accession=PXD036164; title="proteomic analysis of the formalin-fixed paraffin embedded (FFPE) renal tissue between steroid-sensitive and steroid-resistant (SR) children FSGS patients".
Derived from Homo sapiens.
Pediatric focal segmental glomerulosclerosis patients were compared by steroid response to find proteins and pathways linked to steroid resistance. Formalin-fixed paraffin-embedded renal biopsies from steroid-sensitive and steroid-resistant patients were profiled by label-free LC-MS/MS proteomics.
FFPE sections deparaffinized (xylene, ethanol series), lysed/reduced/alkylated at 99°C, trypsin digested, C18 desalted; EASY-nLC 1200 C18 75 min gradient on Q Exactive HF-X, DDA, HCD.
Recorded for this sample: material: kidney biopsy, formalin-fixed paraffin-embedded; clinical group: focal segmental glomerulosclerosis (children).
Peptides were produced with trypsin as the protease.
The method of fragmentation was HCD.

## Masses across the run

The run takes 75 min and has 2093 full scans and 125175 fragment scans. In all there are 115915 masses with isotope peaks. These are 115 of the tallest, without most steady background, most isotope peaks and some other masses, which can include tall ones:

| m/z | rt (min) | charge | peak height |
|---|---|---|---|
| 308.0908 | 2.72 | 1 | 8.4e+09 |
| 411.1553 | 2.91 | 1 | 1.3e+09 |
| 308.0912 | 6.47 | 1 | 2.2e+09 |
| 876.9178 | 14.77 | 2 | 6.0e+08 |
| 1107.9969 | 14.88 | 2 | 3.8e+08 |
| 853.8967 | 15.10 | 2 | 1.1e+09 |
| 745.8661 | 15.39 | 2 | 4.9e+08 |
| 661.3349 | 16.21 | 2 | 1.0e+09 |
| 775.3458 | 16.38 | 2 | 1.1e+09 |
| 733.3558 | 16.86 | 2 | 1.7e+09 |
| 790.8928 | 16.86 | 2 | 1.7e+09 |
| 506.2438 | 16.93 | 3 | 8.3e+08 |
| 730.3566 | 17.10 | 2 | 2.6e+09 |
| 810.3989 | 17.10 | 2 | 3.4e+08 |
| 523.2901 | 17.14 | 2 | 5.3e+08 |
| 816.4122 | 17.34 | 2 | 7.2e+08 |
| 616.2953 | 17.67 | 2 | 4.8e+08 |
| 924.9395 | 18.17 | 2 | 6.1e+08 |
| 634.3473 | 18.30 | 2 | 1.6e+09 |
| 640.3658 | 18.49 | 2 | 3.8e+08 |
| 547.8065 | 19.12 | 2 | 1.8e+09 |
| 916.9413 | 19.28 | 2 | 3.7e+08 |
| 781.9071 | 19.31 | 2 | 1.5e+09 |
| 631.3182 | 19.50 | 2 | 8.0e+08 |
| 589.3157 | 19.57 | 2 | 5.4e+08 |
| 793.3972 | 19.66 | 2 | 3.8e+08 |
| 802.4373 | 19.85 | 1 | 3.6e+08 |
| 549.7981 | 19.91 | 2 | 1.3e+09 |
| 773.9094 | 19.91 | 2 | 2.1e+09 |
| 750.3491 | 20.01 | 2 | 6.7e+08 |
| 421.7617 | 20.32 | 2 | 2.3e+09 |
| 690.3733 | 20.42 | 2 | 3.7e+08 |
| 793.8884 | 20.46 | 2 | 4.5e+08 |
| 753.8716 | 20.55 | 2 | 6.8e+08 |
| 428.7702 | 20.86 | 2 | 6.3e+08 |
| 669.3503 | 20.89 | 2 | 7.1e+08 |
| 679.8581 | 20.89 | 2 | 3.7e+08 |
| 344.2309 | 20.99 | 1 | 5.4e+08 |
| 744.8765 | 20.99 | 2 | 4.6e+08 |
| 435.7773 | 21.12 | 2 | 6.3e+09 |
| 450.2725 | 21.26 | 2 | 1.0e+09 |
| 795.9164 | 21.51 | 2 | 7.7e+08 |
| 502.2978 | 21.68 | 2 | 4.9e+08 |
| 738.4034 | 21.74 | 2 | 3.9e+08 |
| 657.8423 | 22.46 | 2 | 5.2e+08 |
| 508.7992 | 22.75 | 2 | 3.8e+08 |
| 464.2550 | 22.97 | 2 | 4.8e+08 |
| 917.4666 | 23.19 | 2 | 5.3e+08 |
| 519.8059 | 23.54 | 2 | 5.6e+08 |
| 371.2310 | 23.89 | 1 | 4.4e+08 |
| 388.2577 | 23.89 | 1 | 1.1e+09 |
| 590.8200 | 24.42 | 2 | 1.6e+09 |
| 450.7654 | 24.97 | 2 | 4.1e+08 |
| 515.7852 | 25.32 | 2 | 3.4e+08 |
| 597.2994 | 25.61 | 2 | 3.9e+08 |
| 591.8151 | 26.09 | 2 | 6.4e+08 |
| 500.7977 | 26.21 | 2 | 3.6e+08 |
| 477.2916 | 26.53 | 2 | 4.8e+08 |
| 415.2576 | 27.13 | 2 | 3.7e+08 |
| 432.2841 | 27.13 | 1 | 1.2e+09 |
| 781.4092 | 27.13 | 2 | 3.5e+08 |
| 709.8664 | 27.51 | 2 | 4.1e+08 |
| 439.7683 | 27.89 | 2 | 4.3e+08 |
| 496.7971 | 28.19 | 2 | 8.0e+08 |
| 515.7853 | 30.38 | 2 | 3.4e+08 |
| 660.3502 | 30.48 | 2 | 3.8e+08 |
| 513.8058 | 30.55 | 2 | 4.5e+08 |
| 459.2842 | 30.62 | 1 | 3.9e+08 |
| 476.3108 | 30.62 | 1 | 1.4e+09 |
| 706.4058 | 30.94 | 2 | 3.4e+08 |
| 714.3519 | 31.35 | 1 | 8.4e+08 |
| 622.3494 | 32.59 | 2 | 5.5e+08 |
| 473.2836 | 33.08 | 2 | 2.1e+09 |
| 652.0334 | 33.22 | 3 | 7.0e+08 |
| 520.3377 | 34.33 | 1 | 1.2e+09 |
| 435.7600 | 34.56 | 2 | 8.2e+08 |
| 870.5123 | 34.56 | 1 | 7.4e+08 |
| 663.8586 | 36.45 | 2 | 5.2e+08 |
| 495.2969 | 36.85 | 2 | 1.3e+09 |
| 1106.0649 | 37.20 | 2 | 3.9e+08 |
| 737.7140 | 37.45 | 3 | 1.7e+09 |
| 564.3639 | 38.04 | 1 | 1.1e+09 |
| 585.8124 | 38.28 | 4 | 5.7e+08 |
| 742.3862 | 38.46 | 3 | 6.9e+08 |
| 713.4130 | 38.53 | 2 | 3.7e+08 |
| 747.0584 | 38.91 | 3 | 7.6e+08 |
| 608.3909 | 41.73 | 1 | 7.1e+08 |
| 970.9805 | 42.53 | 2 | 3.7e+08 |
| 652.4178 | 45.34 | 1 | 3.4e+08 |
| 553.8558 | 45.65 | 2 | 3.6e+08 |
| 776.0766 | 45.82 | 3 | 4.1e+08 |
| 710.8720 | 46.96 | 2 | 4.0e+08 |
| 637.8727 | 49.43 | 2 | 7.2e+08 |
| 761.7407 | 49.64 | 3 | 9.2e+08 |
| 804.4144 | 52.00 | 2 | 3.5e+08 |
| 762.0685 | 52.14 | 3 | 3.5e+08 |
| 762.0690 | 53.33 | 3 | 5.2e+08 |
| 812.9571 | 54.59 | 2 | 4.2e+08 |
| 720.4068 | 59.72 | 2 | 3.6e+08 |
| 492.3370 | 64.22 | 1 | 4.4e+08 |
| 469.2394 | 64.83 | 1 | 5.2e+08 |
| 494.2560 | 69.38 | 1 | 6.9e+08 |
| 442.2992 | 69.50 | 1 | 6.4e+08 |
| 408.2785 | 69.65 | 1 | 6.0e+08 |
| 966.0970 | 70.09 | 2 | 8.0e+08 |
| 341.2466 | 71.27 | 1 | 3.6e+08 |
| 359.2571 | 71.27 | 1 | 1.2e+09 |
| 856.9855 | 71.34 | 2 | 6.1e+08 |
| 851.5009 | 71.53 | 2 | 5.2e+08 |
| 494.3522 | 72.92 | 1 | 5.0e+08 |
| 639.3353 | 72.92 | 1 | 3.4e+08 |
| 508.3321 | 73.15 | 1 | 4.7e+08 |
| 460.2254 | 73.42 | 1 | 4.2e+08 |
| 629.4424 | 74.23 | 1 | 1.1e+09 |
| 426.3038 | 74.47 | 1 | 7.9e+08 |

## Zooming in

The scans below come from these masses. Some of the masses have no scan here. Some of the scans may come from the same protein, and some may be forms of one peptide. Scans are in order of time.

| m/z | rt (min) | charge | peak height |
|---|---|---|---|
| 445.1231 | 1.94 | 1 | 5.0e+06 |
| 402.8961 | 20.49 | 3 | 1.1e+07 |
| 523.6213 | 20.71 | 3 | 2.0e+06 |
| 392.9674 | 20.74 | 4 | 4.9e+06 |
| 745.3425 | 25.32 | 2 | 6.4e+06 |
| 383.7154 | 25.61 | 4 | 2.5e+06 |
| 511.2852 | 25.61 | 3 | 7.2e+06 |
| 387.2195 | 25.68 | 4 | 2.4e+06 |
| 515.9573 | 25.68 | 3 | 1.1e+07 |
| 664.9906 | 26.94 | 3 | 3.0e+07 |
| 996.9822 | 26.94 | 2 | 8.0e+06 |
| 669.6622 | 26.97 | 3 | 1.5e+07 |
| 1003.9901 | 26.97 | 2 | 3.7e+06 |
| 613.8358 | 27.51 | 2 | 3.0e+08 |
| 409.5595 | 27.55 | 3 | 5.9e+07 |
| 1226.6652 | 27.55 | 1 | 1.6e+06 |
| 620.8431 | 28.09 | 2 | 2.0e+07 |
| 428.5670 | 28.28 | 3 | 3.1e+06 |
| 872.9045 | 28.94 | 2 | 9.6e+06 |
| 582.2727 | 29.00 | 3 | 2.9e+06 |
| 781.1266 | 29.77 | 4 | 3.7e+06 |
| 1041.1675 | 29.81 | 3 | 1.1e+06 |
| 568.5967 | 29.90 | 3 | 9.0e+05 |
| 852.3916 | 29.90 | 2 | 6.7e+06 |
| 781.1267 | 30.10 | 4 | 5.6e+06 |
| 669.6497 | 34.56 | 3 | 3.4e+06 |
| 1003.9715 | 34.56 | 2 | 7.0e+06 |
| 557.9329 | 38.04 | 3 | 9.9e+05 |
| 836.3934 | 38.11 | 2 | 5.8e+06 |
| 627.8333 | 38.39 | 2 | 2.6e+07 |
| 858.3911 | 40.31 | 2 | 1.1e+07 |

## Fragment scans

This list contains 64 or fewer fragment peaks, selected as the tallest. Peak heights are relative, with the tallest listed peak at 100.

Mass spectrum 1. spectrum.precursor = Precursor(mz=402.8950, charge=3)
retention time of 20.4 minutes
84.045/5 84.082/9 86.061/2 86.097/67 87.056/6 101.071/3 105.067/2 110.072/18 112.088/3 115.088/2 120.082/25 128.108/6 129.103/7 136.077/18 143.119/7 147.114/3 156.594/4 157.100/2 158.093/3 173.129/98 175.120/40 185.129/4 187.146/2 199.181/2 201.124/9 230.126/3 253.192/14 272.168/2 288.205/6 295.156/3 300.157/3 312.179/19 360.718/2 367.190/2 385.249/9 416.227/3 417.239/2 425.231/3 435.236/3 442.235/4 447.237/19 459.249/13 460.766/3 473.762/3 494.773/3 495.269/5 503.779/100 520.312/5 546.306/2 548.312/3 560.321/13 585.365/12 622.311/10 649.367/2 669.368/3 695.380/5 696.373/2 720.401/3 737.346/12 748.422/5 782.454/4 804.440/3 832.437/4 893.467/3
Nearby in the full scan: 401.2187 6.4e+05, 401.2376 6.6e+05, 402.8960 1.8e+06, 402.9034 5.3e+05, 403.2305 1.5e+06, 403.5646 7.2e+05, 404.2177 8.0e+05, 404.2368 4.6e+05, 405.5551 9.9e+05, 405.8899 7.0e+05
Proposed sequence: SIIK[Dimethyl]DYFHR, 90%
Identified fragments:
ion	m/z
L/I immonium	86.10
H immonium	110.07
R-NH3 immonium	112.09
F immonium	120.08
Y immonium	136.08
y2^2+	156.59
y1-NH3	158.09
a2	173.13
y1	175.12
b2	201.12
y3^2+	230.13
y2-NH3	295.16
y2	312.18
IK[Dimethyl]D internal	385.25
y6^2+	447.24
y3	459.25
y7-H2O^2+	494.77
y7-NH3^2+	495.27
y7^2+	503.78
IK[Dimethyl]DY internal	548.31
y8^2+	560.32
b5	585.37
y4	622.31
y5	737.35
b6	748.42
y6	893.47

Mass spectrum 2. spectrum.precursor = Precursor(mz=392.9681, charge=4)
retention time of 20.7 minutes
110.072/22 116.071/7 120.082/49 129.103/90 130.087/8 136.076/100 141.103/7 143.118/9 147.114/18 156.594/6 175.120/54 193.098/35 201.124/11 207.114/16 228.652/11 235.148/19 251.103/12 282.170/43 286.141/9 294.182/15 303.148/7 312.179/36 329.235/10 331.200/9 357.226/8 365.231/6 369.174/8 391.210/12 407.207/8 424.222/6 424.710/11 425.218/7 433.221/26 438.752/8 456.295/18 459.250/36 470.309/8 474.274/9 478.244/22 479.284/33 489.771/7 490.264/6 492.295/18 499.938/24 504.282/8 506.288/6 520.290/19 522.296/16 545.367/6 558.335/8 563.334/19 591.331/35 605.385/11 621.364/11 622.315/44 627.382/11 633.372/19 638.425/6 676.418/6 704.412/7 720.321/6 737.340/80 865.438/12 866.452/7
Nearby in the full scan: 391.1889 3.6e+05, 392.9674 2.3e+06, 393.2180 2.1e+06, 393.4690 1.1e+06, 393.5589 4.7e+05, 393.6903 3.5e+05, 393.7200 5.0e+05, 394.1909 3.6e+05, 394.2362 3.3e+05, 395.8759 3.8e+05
Compared with scan 1, the neutral mass is about 362.18 Da heavier. The peaks in common include that scan's y1, y2, y2^2+, y3, y4 and y5.
Proposed sequence: AYRSIIKDYFHR, 99%
Identified fragments:
ion	m/z
H immonium	110.07
F immonium	120.08
Y immonium	136.08
y2^2+	156.59
y1	175.12
SI internal	201.12
a2	207.11
y4-NH3^2+	303.15
y2	312.18
RSI internal	357.23
y5^2+	369.17
b3	391.21
YRS internal	407.21
y6-NH3^2+	424.71
y6^2+	433.22
y3	459.25
RSII internal	470.31
b8^2+	474.27
b4	478.24
y11^3+	499.94
YRSI internal	520.29
a5	563.33
b5	591.33
y4	622.32
a6	676.42
b6	704.41
y5-NH3	720.32
y5	737.34
y6	865.44

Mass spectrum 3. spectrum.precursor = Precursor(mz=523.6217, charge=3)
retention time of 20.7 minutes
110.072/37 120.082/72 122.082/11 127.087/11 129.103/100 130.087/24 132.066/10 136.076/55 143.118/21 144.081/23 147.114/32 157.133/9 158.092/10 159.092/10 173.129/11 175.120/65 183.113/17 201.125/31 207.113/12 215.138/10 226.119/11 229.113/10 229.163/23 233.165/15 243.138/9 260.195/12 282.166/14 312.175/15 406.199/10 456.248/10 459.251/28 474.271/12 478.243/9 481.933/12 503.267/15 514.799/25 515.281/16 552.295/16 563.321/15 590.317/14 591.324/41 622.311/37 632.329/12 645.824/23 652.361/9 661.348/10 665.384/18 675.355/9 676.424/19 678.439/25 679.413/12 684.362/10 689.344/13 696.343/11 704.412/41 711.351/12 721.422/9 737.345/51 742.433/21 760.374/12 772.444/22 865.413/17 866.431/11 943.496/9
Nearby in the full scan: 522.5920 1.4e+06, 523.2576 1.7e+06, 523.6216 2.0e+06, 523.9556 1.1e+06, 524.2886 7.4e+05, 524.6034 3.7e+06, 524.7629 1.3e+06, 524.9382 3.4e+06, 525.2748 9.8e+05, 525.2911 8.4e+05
The same neutral mass as scan 2, in a different charge state and at about the same time. Shared peaks include that scan's b5, b6, b8^2+, y1, y2, y3, y4 and y5.
Proposed sequence: AYRSIIKDYFHR, 99%
Identified fragments:
ion	m/z
H immonium	110.07
F immonium	120.08
Y immonium	136.08
y1-NH3	158.09
y1	175.12
a2	207.11
y2	312.18
y3	459.25
b8^2+	474.27
b4	478.24
b5	591.32
y4	622.31
b6	704.41
y5	737.35

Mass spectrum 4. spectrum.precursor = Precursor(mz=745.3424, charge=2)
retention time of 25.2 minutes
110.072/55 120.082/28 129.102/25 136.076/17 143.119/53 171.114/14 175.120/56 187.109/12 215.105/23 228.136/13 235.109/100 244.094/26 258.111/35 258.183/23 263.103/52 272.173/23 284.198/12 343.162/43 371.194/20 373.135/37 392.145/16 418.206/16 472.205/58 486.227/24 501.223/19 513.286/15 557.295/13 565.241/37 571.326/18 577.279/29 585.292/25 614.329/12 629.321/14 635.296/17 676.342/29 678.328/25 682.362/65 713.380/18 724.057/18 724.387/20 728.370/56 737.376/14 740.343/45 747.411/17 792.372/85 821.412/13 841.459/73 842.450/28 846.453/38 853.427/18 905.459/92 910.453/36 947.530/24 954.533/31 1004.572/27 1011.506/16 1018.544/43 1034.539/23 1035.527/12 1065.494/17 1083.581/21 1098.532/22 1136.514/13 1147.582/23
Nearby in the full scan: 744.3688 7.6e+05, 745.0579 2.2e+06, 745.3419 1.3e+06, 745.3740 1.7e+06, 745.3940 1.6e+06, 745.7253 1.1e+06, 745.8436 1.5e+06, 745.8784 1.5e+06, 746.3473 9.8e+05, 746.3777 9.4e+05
Proposed sequence: DFESTGLYSAM[Oxidation]PR, 98%
Identified fragments:
ion	m/z
F immonium	120.08
Y immonium	136.08
y1	175.12
a2	235.11
b2	263.10
y2	272.17
b3	392.15
y5	577.28
y6-CH4SO	676.34
y6	740.34
y8-CH4SO	846.45
y7	853.43
y8	910.45
y9	1011.51
y10	1098.53

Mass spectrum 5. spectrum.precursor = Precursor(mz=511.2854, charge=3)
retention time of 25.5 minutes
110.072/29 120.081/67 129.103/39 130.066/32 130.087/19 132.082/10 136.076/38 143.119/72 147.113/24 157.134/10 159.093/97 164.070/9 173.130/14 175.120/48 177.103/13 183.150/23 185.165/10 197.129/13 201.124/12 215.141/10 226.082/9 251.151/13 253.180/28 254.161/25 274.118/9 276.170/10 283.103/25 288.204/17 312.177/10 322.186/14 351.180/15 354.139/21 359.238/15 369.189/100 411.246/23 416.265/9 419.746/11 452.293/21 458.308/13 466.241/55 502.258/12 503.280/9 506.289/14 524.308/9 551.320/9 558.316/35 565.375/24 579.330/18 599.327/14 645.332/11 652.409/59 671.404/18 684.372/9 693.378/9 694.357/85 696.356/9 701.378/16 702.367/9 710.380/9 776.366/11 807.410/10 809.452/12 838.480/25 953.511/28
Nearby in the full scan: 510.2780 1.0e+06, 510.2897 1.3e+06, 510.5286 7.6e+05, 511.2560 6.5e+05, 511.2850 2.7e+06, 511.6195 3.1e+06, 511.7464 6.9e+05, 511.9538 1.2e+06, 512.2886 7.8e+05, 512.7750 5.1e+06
Proposed sequence: RPDPIDWSLK[Methyl]YK, 90%
Identified fragments:
ion	m/z
y1-H2O	129.10
y1-NH3	130.09
Y immonium	136.08
y1	147.11
W immonium	159.09
SL-CO internal	173.13
SL internal	201.12
b2	254.16
WS internal	274.12
b3-H2O	351.18
b3	369.19
y6^2+	419.75
y3	452.29
b4	466.24
y4	565.38
b5	579.33
y5	652.41
b11-H2O^2+	684.37
b11^2+	693.38
b6	694.36
y6	838.48
y7	953.51

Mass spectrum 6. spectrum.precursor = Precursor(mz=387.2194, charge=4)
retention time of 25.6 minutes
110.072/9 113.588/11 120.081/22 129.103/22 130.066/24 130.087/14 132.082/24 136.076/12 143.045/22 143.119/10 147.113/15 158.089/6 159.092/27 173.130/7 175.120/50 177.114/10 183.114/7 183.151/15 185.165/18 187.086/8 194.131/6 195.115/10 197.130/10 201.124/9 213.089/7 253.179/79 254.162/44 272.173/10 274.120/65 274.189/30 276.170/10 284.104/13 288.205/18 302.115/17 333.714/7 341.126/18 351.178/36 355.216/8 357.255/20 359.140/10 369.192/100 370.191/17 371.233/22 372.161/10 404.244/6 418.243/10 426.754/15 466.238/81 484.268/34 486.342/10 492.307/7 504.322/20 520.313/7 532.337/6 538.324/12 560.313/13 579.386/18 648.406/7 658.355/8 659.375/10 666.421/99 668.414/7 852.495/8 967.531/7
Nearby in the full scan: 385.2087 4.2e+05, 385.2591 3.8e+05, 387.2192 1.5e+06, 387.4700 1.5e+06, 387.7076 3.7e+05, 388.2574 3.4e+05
Compared with scan 5, this peptide measures about 14.01 Da heavier. Shared peaks include scan 5's b2, b3, b4 and y1. Shifted by that mass, divided by the ion's charge: that scan's y4 to 579.39, y5 to 666.42, y6 to 852.50, y6^2+ to 426.75, y7 to 967.53.
Proposed sequence: RPDPIDWSLK[Dimethyl]YK, 85%
Identified fragments:
ion	m/z
y1-H2O	129.10
y1-NH3	130.09
Y immonium	136.08
y1	147.11
W immonium	159.09
SL-CO internal	173.13
SL-H2O internal	183.11
SL internal	201.12
PD internal	213.09
b2	254.16
WS internal	274.12
DW internal	302.12
y5^2+	333.71
b3-H2O	351.18
b3	369.19
y6-NH3^2+	418.24
y6^2+	426.75
b4	466.24
y7^2+	484.27
SLK[Dimethyl]Y internal	520.31
y4	579.39
y5-H2O	648.41
y5	666.42
y6	852.50
y7	967.53

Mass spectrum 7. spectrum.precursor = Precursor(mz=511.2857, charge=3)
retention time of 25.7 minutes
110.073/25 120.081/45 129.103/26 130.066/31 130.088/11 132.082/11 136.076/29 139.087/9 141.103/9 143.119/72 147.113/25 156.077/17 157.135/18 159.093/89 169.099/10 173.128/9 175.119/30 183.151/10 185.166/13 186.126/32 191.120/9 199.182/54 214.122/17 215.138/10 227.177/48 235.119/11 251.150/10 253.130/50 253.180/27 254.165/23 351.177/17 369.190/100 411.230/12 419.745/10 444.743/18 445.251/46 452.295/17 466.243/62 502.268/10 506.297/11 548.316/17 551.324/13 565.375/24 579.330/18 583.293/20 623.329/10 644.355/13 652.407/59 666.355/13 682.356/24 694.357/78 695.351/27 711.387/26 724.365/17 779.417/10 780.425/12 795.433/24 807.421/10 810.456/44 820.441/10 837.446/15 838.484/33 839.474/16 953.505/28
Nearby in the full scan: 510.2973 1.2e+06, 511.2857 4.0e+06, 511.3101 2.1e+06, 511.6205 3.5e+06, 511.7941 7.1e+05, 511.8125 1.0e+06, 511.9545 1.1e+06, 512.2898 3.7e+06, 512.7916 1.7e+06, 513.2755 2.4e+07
The same precursor as scan 5 and at about the same time. Recurring here: scan 5's b6, y1, y3, y4, y5, y6, y6^2+ and y7.
Proposed sequence: RPDPIDWSLK[Methyl]YK, 90%
Identified fragments:
ion	m/z
y1-H2O	129.10
y1-NH3	130.09
Y immonium	136.08
y1	147.11
W immonium	159.09
b2	254.17
b3-H2O	351.18
b3	369.19
y6-NH3^2+	411.23
y6^2+	419.75
y3	452.30
b4	466.24
SLK[Methyl]Y internal	506.30
y4	565.38
b5	579.33
y5	652.41
b6	694.36
y6	838.48
y7	953.51

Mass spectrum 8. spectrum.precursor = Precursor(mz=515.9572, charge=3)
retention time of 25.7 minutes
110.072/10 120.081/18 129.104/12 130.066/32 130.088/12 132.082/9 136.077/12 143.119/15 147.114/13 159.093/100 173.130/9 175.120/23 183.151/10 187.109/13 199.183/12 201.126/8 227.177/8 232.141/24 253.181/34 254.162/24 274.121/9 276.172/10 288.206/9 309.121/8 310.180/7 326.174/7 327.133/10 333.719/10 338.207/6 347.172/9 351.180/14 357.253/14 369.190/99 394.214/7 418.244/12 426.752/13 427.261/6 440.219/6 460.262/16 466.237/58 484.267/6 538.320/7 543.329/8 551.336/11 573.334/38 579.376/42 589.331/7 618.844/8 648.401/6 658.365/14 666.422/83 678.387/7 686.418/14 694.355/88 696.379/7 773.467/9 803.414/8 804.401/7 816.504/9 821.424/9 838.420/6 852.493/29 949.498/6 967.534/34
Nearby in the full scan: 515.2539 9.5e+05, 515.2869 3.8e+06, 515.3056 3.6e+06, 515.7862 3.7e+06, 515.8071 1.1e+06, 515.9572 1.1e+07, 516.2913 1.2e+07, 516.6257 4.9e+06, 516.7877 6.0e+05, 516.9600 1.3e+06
The same neutral mass as scan 6, at another charge and at about the same time. Shared peaks include that scan's y1, y4, y5, y5^2+, y6, y6^2+, y7 and y7^2+.
Proposed sequence: RPDPIDWSLK[Dimethyl]YK, 85%
Identified fragments:
ion	m/z
y1-H2O	129.10
y1-NH3	130.09
Y immonium	136.08
y1	147.11
W immonium	159.09
SL-CO internal	173.13
SL internal	201.13
b2	254.16
WS internal	274.12
y2	310.18
DPI internal	326.17
y5^2+	333.72
b3-H2O	351.18
SLK[Dimethyl] internal	357.25
b3	369.19
y6-NH3^2+	418.24
y6^2+	426.75
b4	466.24
y7^2+	484.27
WSLK[Dimethyl] internal	543.33
y4	579.38
y9^2+	589.33
b10^2+	618.84
y5-H2O	648.40
y5	666.42
b6	694.36
y6	852.49
y7-H2O	949.50
y7	967.53

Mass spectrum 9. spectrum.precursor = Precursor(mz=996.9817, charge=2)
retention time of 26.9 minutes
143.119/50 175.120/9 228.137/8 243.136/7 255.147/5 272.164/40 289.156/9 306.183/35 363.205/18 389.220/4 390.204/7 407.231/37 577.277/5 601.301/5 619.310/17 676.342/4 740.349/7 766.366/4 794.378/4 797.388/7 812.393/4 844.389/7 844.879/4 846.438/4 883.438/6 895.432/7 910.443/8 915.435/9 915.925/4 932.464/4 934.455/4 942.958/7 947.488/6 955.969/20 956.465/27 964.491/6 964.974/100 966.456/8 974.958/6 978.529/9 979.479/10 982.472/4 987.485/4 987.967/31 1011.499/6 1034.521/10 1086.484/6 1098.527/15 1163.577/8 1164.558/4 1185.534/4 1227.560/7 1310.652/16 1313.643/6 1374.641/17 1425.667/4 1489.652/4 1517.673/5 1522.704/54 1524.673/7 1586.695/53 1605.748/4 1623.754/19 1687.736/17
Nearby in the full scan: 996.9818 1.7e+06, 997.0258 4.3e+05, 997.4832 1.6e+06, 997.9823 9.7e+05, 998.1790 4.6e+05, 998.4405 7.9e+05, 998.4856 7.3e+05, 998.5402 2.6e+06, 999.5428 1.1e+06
Compared with scan 4, the neutral mass is about 503.28 Da heavier. Recurring here: scan 4's y1, y5, y6, y8, y9 and y10. Moved by the same mass: that scan's b2 to 766.37 (b6 here), b3 to 895.43 (b7 here).
Proposed sequence: YK[Methyl]TPDFESTGLYSAM[Oxidation]PR, 90%
Identified fragments:
ion	m/z
y1	175.12
y2-NH3	255.15
TGL internal	272.16
b2-NH3	289.16
b2	306.18
b3-H2O	389.22
b3-NH3	390.20
b3	407.23
y5	577.28
b5-H2O	601.30
b5	619.31
y6-CH4SO	676.34
y6	740.35
b6	766.37
y15-CH4SO^2+	812.39
y15^2+	844.39
y16-CH4SO^2+	883.44
b7	895.43
y8	910.44
y16^2+	915.44
precursor-CH4SO^2+	964.97
precursor-H2O^2+	987.97
y9	1011.50
y10	1098.53
y11-CH4SO	1163.58
y11	1227.56
y12	1374.64
y13-CH4SO	1425.67
y13	1489.65
y14	1586.70
y15	1687.74

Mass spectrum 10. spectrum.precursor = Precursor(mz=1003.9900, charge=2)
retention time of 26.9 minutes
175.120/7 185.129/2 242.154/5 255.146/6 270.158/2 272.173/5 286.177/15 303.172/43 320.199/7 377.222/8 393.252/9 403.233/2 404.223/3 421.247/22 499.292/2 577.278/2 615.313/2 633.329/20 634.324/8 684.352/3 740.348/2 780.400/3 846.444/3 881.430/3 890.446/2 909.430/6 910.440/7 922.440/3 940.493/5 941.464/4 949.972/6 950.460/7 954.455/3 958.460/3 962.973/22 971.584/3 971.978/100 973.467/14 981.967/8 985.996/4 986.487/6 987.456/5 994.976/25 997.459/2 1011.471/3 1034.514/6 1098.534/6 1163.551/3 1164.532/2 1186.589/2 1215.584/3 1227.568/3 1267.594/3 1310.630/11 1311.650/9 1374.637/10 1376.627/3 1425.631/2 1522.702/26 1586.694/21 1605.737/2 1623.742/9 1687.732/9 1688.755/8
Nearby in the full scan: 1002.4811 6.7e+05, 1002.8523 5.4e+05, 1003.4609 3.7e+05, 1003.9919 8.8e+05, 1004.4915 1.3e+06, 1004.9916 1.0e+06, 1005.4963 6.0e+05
Relative to scan 9, this peptide measures about 14.02 Da heavier. Recurring here: scan 9's y5, y6, y8, y10, y11, y12, y14 and y15. Moved by the same mass: scan 9's b2 to 320.20, b3 to 421.25, b5 to 633.33, b6 to 780.40, b7 to 909.43.
Proposed sequence: YK[Dimethyl]TPDFESTGLYSAM[Oxidation]PR, 90%
Identified fragments:
ion	m/z
y1	175.12
y2-NH3	255.15
y2	272.17
b2-NH3	303.17
b2	320.20
a3	393.25
b3-H2O	403.23
b3-NH3	404.22
b3	421.25
y5	577.28
b5-H2O	615.31
b5	633.33
b11^2+	634.32
y6	740.35
b6	780.40
b7	909.43
y8	910.44
y16^2+	922.44
precursor-H2O^2+	994.98
y10	1098.53
y11	1227.57
y12	1374.64
y14	1586.69
y15	1687.73

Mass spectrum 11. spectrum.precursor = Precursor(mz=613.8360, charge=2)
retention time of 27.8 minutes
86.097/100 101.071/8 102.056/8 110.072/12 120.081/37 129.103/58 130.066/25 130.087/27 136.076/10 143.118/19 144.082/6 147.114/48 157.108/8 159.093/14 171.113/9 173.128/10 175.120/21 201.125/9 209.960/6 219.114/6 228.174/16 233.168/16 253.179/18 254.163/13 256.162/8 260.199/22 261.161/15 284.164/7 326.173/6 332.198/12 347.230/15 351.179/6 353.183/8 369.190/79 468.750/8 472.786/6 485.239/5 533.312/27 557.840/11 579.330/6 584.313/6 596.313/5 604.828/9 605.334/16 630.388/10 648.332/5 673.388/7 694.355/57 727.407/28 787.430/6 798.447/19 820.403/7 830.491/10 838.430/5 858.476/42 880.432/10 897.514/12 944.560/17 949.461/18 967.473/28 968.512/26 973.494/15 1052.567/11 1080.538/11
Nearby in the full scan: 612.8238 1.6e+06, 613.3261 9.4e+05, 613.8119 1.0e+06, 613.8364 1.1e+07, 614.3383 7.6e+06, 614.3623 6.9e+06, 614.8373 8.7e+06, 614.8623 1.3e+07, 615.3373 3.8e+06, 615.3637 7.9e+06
Against scan 5, the neutral mass is about 305.18 Da lighter. Recurring here: scan 5's b2, b3, b5, b6 and y1. Moved by the same mass: that scan's y4 to 260.20 (y2 here), y5 to 347.23 (y3 here), y6 to 533.31 (y4 here), y7 to 648.33 (y5 here).
Proposed sequence: RPDPIDWSLK, 99%
Identified fragments:
ion	m/z
L/I immonium	86.10
y1-H2O	129.10
y1-NH3	130.09
y1	147.11
W immonium	159.09
SL-CO internal	173.13
SL internal	201.13
b2	254.16
y2	260.20
DPI internal	326.17
y3	347.23
b3-H2O	351.18
b3	369.19
y4	533.31
b5	579.33
precursor-H2O^2+	604.83
y5	648.33
b6	694.36
y7	858.48
b7	880.43
b8-H2O	949.46
b8	967.47
y8	973.49
b9	1080.54

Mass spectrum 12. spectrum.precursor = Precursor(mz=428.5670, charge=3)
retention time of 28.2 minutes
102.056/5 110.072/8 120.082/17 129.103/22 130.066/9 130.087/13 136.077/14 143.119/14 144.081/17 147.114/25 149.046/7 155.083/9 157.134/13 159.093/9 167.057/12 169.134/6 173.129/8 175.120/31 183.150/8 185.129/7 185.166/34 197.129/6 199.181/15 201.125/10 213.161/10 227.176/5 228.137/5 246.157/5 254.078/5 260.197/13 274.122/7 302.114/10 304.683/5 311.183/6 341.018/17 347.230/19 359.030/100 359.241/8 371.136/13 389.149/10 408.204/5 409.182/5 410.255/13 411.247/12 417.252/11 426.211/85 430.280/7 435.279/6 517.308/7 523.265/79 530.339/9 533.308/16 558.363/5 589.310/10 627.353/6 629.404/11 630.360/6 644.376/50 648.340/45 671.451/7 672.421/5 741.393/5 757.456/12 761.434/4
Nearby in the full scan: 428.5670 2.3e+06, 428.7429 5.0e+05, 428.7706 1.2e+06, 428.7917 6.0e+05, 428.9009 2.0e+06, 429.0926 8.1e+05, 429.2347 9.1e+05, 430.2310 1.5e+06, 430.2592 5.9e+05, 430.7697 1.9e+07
Against scan 11, this peptide measures about 57.02 Da heavier. Shared peaks include that scan's y1, y2, y3, y4 and y5. Shifted by that mass: that scan's b2 to 311.18, b3 to 426.21.
Proposed sequence: [Carbamidomethyl]-RPDPIDWSLK, 75%
Identified fragments:
ion	m/z
y1-H2O	129.10
y1-NH3	130.09
y1	147.11
W immonium	159.09
y2	260.20
b2	311.18
y3	347.23
DWS-H2O internal	371.14
DWS internal	389.15
b3-H2O	408.20
b3-NH3	409.18
b3	426.21
b4	523.27
y4	533.31
y5	648.34
y6	761.43

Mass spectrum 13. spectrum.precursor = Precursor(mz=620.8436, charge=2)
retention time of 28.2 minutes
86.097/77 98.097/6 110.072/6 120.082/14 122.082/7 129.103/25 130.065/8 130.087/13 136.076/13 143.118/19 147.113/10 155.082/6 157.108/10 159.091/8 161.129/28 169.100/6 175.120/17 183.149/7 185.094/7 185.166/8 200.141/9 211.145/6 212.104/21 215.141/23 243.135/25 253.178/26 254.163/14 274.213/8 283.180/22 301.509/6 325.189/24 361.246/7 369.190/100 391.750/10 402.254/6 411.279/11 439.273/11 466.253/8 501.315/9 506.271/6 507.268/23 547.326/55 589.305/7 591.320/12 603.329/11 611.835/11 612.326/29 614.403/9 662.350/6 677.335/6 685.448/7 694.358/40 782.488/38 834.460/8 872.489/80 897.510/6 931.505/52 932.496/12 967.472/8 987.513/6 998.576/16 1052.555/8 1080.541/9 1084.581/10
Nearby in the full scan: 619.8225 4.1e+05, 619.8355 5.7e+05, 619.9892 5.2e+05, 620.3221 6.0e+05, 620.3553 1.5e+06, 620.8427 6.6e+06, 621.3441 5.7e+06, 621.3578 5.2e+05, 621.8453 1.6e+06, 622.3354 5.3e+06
Proposed sequence: unidentified

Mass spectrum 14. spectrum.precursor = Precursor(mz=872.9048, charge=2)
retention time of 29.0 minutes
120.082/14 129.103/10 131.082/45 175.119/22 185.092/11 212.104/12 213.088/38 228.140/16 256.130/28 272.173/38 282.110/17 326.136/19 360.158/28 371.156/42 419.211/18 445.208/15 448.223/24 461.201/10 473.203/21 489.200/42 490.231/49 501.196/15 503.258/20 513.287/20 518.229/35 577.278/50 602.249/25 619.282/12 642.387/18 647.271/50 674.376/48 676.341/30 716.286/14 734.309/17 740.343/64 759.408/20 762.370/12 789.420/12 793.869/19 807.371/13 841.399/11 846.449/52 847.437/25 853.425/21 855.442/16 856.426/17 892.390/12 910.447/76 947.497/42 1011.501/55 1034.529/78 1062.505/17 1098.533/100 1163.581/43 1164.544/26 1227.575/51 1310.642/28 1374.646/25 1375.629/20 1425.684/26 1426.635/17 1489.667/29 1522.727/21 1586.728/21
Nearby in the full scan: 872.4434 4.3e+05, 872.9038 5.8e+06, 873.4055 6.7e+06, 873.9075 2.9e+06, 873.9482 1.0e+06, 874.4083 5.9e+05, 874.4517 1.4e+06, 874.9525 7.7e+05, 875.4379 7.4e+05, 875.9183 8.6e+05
Against scan 4, the neutral mass is about 255.12 Da heavier. Shared peaks include scan 4's y1, y2, y5, y6, y7, y8, y9 and y10. Moved by the same mass: that scan's b2 to 518.23 (b4 here), b3 to 647.27 (b5 here).
Proposed sequence: [Carbamidomethyl]-TPDFESTGLYSAM[Oxidation]PR, 90%
Identified fragments:
ion	m/z
F immonium	120.08
a1	131.08
y1	175.12
PD-CO internal	185.09
PD internal	213.09
a2	228.14
b2	256.13
y2	272.17
PDF internal	360.16
b3	371.16
y3	419.21
PDFE internal	489.20
a4	490.23
b4	518.23
y5	577.28
b5	647.27
y6-CH4SO	676.34
b6-H2O	716.29
b6	734.31
y6	740.34
y14^2+	793.87
y8-CH4SO	846.45
y7	853.43
b8	892.39
y8	910.45
y9-CH4SO	947.50
y9	1011.50
y10-CH4SO	1034.53
y10	1098.53
y11-CH4SO	1163.58
y11	1227.58
y12-CH4SO	1310.64
y12	1374.65
y13	1489.67
y14-CH4SO	1522.73
y14	1586.73

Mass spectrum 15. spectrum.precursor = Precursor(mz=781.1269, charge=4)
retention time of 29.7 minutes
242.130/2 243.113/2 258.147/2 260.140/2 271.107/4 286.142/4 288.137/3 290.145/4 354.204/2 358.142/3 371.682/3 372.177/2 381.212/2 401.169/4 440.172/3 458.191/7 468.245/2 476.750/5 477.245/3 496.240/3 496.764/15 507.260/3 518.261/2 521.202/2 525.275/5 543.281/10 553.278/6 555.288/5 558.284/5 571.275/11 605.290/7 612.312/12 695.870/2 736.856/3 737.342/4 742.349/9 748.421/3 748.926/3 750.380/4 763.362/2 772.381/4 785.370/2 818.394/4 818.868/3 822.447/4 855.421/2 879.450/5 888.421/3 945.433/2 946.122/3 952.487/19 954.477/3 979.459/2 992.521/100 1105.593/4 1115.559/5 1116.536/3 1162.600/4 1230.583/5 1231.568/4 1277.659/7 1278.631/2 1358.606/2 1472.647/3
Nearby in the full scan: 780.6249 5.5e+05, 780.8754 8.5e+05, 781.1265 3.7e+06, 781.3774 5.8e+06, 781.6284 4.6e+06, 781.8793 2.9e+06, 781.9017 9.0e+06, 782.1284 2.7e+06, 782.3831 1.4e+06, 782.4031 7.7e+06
Proposed sequence: not identified

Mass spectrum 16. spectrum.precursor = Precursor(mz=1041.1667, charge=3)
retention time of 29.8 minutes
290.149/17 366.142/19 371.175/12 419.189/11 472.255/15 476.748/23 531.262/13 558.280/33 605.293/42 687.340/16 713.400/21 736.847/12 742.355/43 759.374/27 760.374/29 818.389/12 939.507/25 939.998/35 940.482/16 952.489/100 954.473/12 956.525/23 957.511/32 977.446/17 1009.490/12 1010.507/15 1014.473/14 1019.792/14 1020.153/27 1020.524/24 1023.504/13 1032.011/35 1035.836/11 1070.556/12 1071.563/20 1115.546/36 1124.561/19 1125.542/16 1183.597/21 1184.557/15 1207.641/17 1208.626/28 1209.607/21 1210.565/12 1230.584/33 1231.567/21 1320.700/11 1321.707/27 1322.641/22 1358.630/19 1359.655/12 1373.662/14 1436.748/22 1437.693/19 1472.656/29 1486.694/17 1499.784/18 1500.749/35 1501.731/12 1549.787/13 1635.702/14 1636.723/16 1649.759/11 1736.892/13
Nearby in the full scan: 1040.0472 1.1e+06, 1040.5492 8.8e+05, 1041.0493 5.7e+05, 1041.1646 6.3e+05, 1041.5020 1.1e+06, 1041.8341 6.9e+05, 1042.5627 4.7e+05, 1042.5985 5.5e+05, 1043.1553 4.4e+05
Proposed sequence: no peptide assigned

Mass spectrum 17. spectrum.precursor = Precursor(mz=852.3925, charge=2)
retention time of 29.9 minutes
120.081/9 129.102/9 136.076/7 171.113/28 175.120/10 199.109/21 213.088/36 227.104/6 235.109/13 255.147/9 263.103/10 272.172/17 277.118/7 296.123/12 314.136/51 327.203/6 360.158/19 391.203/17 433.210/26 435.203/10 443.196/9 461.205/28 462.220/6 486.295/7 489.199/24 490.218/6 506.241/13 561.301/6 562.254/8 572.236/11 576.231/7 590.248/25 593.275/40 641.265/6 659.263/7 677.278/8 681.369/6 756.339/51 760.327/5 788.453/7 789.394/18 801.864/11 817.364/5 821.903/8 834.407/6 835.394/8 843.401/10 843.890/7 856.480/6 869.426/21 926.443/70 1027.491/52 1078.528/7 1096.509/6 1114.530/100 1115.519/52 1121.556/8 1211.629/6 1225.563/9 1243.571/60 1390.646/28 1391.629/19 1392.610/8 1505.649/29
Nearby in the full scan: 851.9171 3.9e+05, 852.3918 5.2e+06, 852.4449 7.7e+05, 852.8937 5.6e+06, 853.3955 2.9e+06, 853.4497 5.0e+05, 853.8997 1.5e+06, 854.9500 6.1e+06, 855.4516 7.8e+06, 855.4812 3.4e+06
Against scan 14, this peptide measures about 41.02 Da lighter. Recurring here: scan 14's y1 and y2. Moved by the same mass: scan 14's y8 to 869.43 (y7 here).
Proposed sequence: TPDFESTGLYSAM[Dioxidation]PR, 90%
Identified fragments:
ion	m/z
F immonium	120.08
Y immonium	136.08
a2	171.11
y1	175.12
b2	199.11
PD internal	213.09
DF-CO internal	235.11
y2-NH3	255.15
DF internal	263.10
y2	272.17
FE internal	277.12
b3-H2O	296.12
b3	314.14
PDF internal	360.16
a4	433.21
y3	435.20
b4-H2O	443.20
b4	461.21
PDFE internal	489.20
y4	506.24
a5	562.25
b5-H2O	572.24
PDFES internal	576.23
b5	590.25
y5	593.28
b6-H2O	659.26
b6	677.28
y6	756.34
b7-H2O	760.33
y14^2+	801.86
y7	869.43
y8	926.44
y9	1027.49
y10-H2O	1096.51
y10	1114.53
y11-H2O	1225.56
y11	1243.57
y12	1390.65
y13	1505.65

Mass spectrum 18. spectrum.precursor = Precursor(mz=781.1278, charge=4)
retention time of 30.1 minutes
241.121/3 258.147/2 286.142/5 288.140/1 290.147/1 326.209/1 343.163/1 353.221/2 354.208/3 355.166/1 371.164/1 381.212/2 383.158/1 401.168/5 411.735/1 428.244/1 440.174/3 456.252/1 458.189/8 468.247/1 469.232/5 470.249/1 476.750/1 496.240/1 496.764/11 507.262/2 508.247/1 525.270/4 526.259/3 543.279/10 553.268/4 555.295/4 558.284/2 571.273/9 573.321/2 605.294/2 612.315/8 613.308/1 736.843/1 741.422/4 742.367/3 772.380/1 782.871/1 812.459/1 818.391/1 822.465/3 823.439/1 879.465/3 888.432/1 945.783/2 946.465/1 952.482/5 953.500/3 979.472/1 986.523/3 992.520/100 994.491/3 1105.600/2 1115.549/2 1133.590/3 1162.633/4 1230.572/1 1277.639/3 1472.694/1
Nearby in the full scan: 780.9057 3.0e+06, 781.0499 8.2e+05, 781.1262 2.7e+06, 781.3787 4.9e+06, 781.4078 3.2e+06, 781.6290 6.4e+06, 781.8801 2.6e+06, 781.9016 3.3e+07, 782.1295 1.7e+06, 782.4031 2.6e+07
Proposed sequence: WTTAPK[Methyl]PTM[Oxidation]ADE[Methyl]LYNQDYPIHSVEDR, 20%; or WTTAPK[Methyl]PTM[Oxidation]AD[Methyl]ELYNQDYPIHSVEDR, 10%
Identified fragments (best match):
ion	m/z
b2	288.14
y2	290.15
b3-H2O	371.16
y8^2+	476.75
b10^2+	558.28
y5	605.29
y12^2+	736.84
b8-H2O	879.47
b16^2+	946.47
y8	952.48
b10	1115.55
b11	1230.57
y12	1472.69

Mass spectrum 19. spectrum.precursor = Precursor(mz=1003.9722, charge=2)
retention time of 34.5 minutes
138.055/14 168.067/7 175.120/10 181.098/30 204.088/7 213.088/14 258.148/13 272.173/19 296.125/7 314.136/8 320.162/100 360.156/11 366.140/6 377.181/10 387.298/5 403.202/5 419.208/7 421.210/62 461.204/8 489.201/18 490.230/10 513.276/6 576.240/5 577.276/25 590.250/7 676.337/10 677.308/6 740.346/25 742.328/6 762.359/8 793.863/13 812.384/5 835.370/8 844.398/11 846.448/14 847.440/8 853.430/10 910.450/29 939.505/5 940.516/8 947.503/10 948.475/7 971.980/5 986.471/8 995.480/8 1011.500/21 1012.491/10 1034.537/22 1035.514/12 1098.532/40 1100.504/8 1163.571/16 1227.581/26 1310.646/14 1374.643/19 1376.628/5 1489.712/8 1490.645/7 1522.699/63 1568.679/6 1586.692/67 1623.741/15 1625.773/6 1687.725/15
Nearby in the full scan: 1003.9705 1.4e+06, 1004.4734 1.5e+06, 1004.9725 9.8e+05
Same precursor as scan 10, but 8 min later. A modification may sit on another residue here, which would move the fragments between the two sites. Recurring here: that scan's y1, y2, y5, y6, y8, y10, y11 and y12.
Proposed sequence: YK[Formyl]TPDFESTGLYSAM[Oxidation]PR, 80%; or [Formyl]-YKTPDFESTGLYSAM[Oxidation]PR, 10%
Identified fragments (best match):
ion	m/z
y1	175.12
PD internal	213.09
K[Formyl]T internal	258.15
y2	272.17
TPD-H2O internal	296.13
TPD internal	314.14
b2	320.16
PDF internal	360.16
b3-H2O	403.20
y3	419.21
b3	421.21
TPDF internal	461.20
PDFE internal	489.20
y5	577.28
y6	740.35
b6-H2O	762.36
y14^2+	793.86
y15^2+	844.40
y8-CH4SO	846.45
y7	853.43
y8	910.45
y9-CH4SO	947.50
y9	1011.50
y10-CH4SO	1034.54
y10	1098.53
y11-CH4SO	1163.57
y11	1227.58
y12-CH4SO	1310.65
y12	1374.64

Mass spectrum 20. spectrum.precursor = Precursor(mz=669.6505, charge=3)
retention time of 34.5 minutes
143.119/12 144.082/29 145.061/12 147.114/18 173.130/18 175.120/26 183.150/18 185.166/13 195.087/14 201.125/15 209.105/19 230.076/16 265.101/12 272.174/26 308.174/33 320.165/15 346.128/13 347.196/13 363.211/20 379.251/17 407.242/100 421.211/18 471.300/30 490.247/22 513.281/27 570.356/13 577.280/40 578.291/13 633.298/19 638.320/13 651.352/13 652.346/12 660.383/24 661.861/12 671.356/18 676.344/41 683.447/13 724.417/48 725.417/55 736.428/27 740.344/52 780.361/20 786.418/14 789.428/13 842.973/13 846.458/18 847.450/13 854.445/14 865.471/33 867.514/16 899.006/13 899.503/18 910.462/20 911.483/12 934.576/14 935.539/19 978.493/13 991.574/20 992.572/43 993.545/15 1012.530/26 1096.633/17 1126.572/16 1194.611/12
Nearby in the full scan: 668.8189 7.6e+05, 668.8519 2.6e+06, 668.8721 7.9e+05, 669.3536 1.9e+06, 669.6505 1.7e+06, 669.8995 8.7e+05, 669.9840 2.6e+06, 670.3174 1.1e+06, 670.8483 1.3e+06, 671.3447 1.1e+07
The same neutral mass as scan 10, at another charge, but 8 min later. A modification may sit on another residue here, which would move the fragments between the two sites. Shared peaks include scan 10's y1, y2, y5 and y6.
Proposed sequence: [Formyl]-YKTPDFESTGLYSAM[Oxidation]PR, 55%; or YK[Formyl]TPDFESTGLYSAM[Oxidation]PR, 35%
Identified fragments (best match):
ion	m/z
y1	175.12
y2	272.17
b2	320.17
b3	421.21
y4	490.25
y5-CH4SO	513.28
y5	577.28
b5	633.30
y6-CH4SO	676.34
y6	740.34
b6	780.36
y7-CH4SO	789.43
y8-CH4SO	846.46

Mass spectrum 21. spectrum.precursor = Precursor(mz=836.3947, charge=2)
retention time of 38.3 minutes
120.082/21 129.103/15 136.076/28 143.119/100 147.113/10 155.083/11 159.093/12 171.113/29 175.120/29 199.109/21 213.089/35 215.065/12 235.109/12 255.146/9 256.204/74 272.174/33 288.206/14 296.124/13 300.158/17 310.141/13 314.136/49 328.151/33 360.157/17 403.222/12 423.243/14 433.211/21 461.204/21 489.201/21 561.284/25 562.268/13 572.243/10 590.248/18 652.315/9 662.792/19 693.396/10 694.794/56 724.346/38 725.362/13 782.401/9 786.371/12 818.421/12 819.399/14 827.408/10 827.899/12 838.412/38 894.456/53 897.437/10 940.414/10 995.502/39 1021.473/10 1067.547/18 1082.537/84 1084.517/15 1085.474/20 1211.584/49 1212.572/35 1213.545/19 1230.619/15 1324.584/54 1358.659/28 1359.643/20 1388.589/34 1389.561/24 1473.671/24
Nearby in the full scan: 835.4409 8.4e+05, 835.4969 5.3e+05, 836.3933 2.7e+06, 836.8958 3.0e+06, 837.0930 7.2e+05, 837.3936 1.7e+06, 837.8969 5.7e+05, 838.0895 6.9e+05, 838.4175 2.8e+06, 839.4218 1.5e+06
Against scan 17, this peptide measures about 32.00 Da lighter. The peaks in common include that scan's b2, b3, b4, b5, y1 and y2. Moved by the same mass: that scan's y5 to 561.28, y6 to 724.35, y8 to 894.46, y9 to 995.50, y10 to 1082.54.
Proposed sequence: TPDFESTGLYSAMPR, 99%
Identified fragments:
ion	m/z
F immonium	120.08
Y immonium	136.08
a2	171.11
y1	175.12
b2	199.11
y2-NH3	255.15
y2	272.17
b3-H2O	296.12
b3	314.14
PDF internal	360.16
a4	433.21
b4	461.20
PDFE internal	489.20
y5	561.28
b5-H2O	572.24
b5	590.25
y6	724.35
y8	894.46
y9	995.50
y10	1082.54
y11	1211.58
y12	1358.66
y13	1473.67

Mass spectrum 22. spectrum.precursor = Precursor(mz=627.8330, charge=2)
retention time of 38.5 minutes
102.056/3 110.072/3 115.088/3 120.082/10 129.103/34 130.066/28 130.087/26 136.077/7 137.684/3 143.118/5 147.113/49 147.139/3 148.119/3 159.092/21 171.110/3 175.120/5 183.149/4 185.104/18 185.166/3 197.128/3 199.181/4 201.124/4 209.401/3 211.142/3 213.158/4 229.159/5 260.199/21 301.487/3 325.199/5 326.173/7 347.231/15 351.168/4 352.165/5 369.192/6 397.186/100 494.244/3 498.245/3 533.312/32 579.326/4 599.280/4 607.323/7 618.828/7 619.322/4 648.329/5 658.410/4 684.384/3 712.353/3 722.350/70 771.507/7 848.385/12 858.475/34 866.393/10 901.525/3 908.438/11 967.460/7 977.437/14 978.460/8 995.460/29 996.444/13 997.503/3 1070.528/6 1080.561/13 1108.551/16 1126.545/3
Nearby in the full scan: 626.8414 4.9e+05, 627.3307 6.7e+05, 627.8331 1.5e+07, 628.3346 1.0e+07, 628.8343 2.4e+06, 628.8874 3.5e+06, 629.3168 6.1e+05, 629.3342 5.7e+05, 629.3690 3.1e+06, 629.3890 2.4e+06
Compared with scan 11, this peptide measures about 27.99 Da heavier. The peaks in common include that scan's y1, y2, y3, y4, y5 and y7. Shifted by that mass: scan 11's b3 to 397.19, b5 to 607.32, b6 to 722.35, b7 to 908.44, b8 to 995.46.
Proposed sequence: [Formyl]-RPDPIDWSLK, 80%
Identified fragments:
ion	m/z
y1-H2O	129.10
y1-NH3	130.09
y1	147.11
y1 isotope	148.12
W immonium	159.09
b1	185.10
SL internal	201.12
y2	260.20
DPI internal	326.17
y3	347.23
a3	369.19
b3	397.19
b4	494.24
y4	533.31
a5	579.33
b5	607.32
precursor-H2O^2+	618.83
precursor-NH3^2+	619.32
y5	648.33
b6	722.35
y7	858.48
b7	908.44
b8-H2O	977.44
b8	995.46
b9	1108.55

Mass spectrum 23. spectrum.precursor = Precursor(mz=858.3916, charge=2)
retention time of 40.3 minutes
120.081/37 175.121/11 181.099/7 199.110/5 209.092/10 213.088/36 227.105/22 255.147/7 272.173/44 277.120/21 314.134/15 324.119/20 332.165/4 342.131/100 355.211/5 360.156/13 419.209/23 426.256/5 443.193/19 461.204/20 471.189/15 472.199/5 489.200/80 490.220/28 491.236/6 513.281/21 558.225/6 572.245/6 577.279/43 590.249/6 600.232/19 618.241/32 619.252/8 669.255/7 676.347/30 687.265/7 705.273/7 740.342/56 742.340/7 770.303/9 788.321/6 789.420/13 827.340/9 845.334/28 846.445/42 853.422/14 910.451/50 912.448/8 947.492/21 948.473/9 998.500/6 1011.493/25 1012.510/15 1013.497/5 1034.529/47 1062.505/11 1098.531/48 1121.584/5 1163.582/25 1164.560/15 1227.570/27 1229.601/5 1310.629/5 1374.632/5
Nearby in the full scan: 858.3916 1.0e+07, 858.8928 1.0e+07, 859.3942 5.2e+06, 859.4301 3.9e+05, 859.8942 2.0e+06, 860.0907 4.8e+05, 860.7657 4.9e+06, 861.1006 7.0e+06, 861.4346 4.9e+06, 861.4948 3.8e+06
Against scan 14, the neutral mass is about 29.03 Da lighter. Shared peaks include that scan's y5, y6, y7, y8, y9, y10, y11 and y12. Moved by the same mass: that scan's b2 to 227.11, b3 to 342.13, b4 to 489.20, b5 to 618.24, b6 to 705.27.
Proposed sequence: [Formyl]-TPDFESTGLYSAM[Oxidation]PR, 85%
Identified fragments:
ion	m/z
F immonium	120.08
y1	175.12
a2	199.11
b2-H2O	209.09
PD internal	213.09
b2	227.11
y2-NH3	255.15
y2	272.17
FE internal	277.12
a3	314.13
b3-H2O	324.12
b3	342.13
y3-CH4SO	355.21
PDF internal	360.16
y3	419.21
a4	461.20
b4-H2O	471.19
b4	489.20
y5-CH4SO	513.28
y5	577.28
a5	590.25
b5-H2O	600.23
b5	618.24
y6-CH4SO	676.35
b6-H2O	687.27
b6	705.27
y6	740.34
b7-H2O	788.32
b8-H2O	845.33
y8-CH4SO	846.45
y7	853.42
y8	910.45
y9-CH4SO	947.49
y9	1011.49
y10-CH4SO	1034.53
y10	1098.53
y11	1227.57
y12	1374.63

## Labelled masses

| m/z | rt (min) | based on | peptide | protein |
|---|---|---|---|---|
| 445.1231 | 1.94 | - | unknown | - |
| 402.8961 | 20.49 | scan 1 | SIIK[Dimethyl]DYFHR | GATM |
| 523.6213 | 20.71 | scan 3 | AYRSIIKDYFHR | GATM |
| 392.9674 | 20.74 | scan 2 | AYRSIIKDYFHR | GATM |
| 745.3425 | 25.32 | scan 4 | DFESTGLYSAM[Oxidation]PR | GATM |
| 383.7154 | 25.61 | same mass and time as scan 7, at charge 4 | RPDPIDWSLK[Methyl]YK | GATM |
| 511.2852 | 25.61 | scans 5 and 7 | RPDPIDWSLK[Methyl]YK | GATM |
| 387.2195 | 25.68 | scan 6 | RPDPIDWSLK[Dimethyl]YK | GATM |
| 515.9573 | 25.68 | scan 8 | RPDPIDWSLK[Dimethyl]YK | GATM |
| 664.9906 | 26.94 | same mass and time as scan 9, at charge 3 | YK[Methyl]TPDFESTGLYSAM[Oxidation]PR | GATM |
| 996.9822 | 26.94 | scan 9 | YK[Methyl]TPDFESTGLYSAM[Oxidation]PR | GATM |
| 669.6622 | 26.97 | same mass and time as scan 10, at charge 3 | YK[Dimethyl]TPDFESTGLYSAM[Oxidation]PR | GATM |
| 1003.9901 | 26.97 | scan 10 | YK[Dimethyl]TPDFESTGLYSAM[Oxidation]PR | GATM |
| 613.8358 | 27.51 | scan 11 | RPDPIDWSLK | GATM |
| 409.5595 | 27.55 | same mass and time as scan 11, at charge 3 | RPDPIDWSLK | GATM |
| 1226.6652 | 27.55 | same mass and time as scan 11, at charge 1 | RPDPIDWSLK | GATM |
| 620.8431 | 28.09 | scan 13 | unknown | - |
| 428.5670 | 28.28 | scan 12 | [Carbamidomethyl]-RPDPIDWSLK (uncertain) | GATM, if the peptide is right |
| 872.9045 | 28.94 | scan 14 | [Carbamidomethyl]-TPDFESTGLYSAM[Oxidation]PR | GATM |
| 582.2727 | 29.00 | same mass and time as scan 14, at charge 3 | [Carbamidomethyl]-TPDFESTGLYSAM[Oxidation]PR | GATM |
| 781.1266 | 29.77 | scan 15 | unknown | - |
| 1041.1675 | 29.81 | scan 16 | unknown | - |
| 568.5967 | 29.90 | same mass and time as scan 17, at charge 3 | TPDFESTGLYSAM[Dioxidation]PR | GATM |
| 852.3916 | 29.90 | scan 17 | TPDFESTGLYSAM[Dioxidation]PR | GATM |
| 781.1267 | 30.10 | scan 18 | WTTAPK[Methyl]PTM[Oxidation]ADE[Methyl]LYNQDYPIHSVEDR (only a guess) | GATM, if the peptide is right |
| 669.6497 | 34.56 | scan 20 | [Formyl]-YKTPDFESTGLYSAM[Oxidation]PR (site uncertain) | GATM |
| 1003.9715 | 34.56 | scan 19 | YK[Formyl]TPDFESTGLYSAM[Oxidation]PR (site uncertain) | GATM |
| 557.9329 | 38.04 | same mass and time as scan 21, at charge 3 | TPDFESTGLYSAMPR | GATM |
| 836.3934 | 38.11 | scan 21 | TPDFESTGLYSAMPR | GATM |
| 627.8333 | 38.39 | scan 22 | [Formyl]-RPDPIDWSLK (uncertain) | GATM, if the peptide is right |
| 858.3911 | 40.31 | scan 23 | [Formyl]-TPDFESTGLYSAM[Oxidation]PR | GATM |

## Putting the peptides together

- Scans 1, 2, 3, 4, 5, 6, 7, 8, 9, 10, 11, 14, 17, 19, 20, 21 and 23: 7 peptides of Glycine amidinotransferase, mitochondrial (GATM, P50440). These scans cover residues 143-169 and 195-206 of its 423 residues. Scans 12, 18 and 22 may belong here too.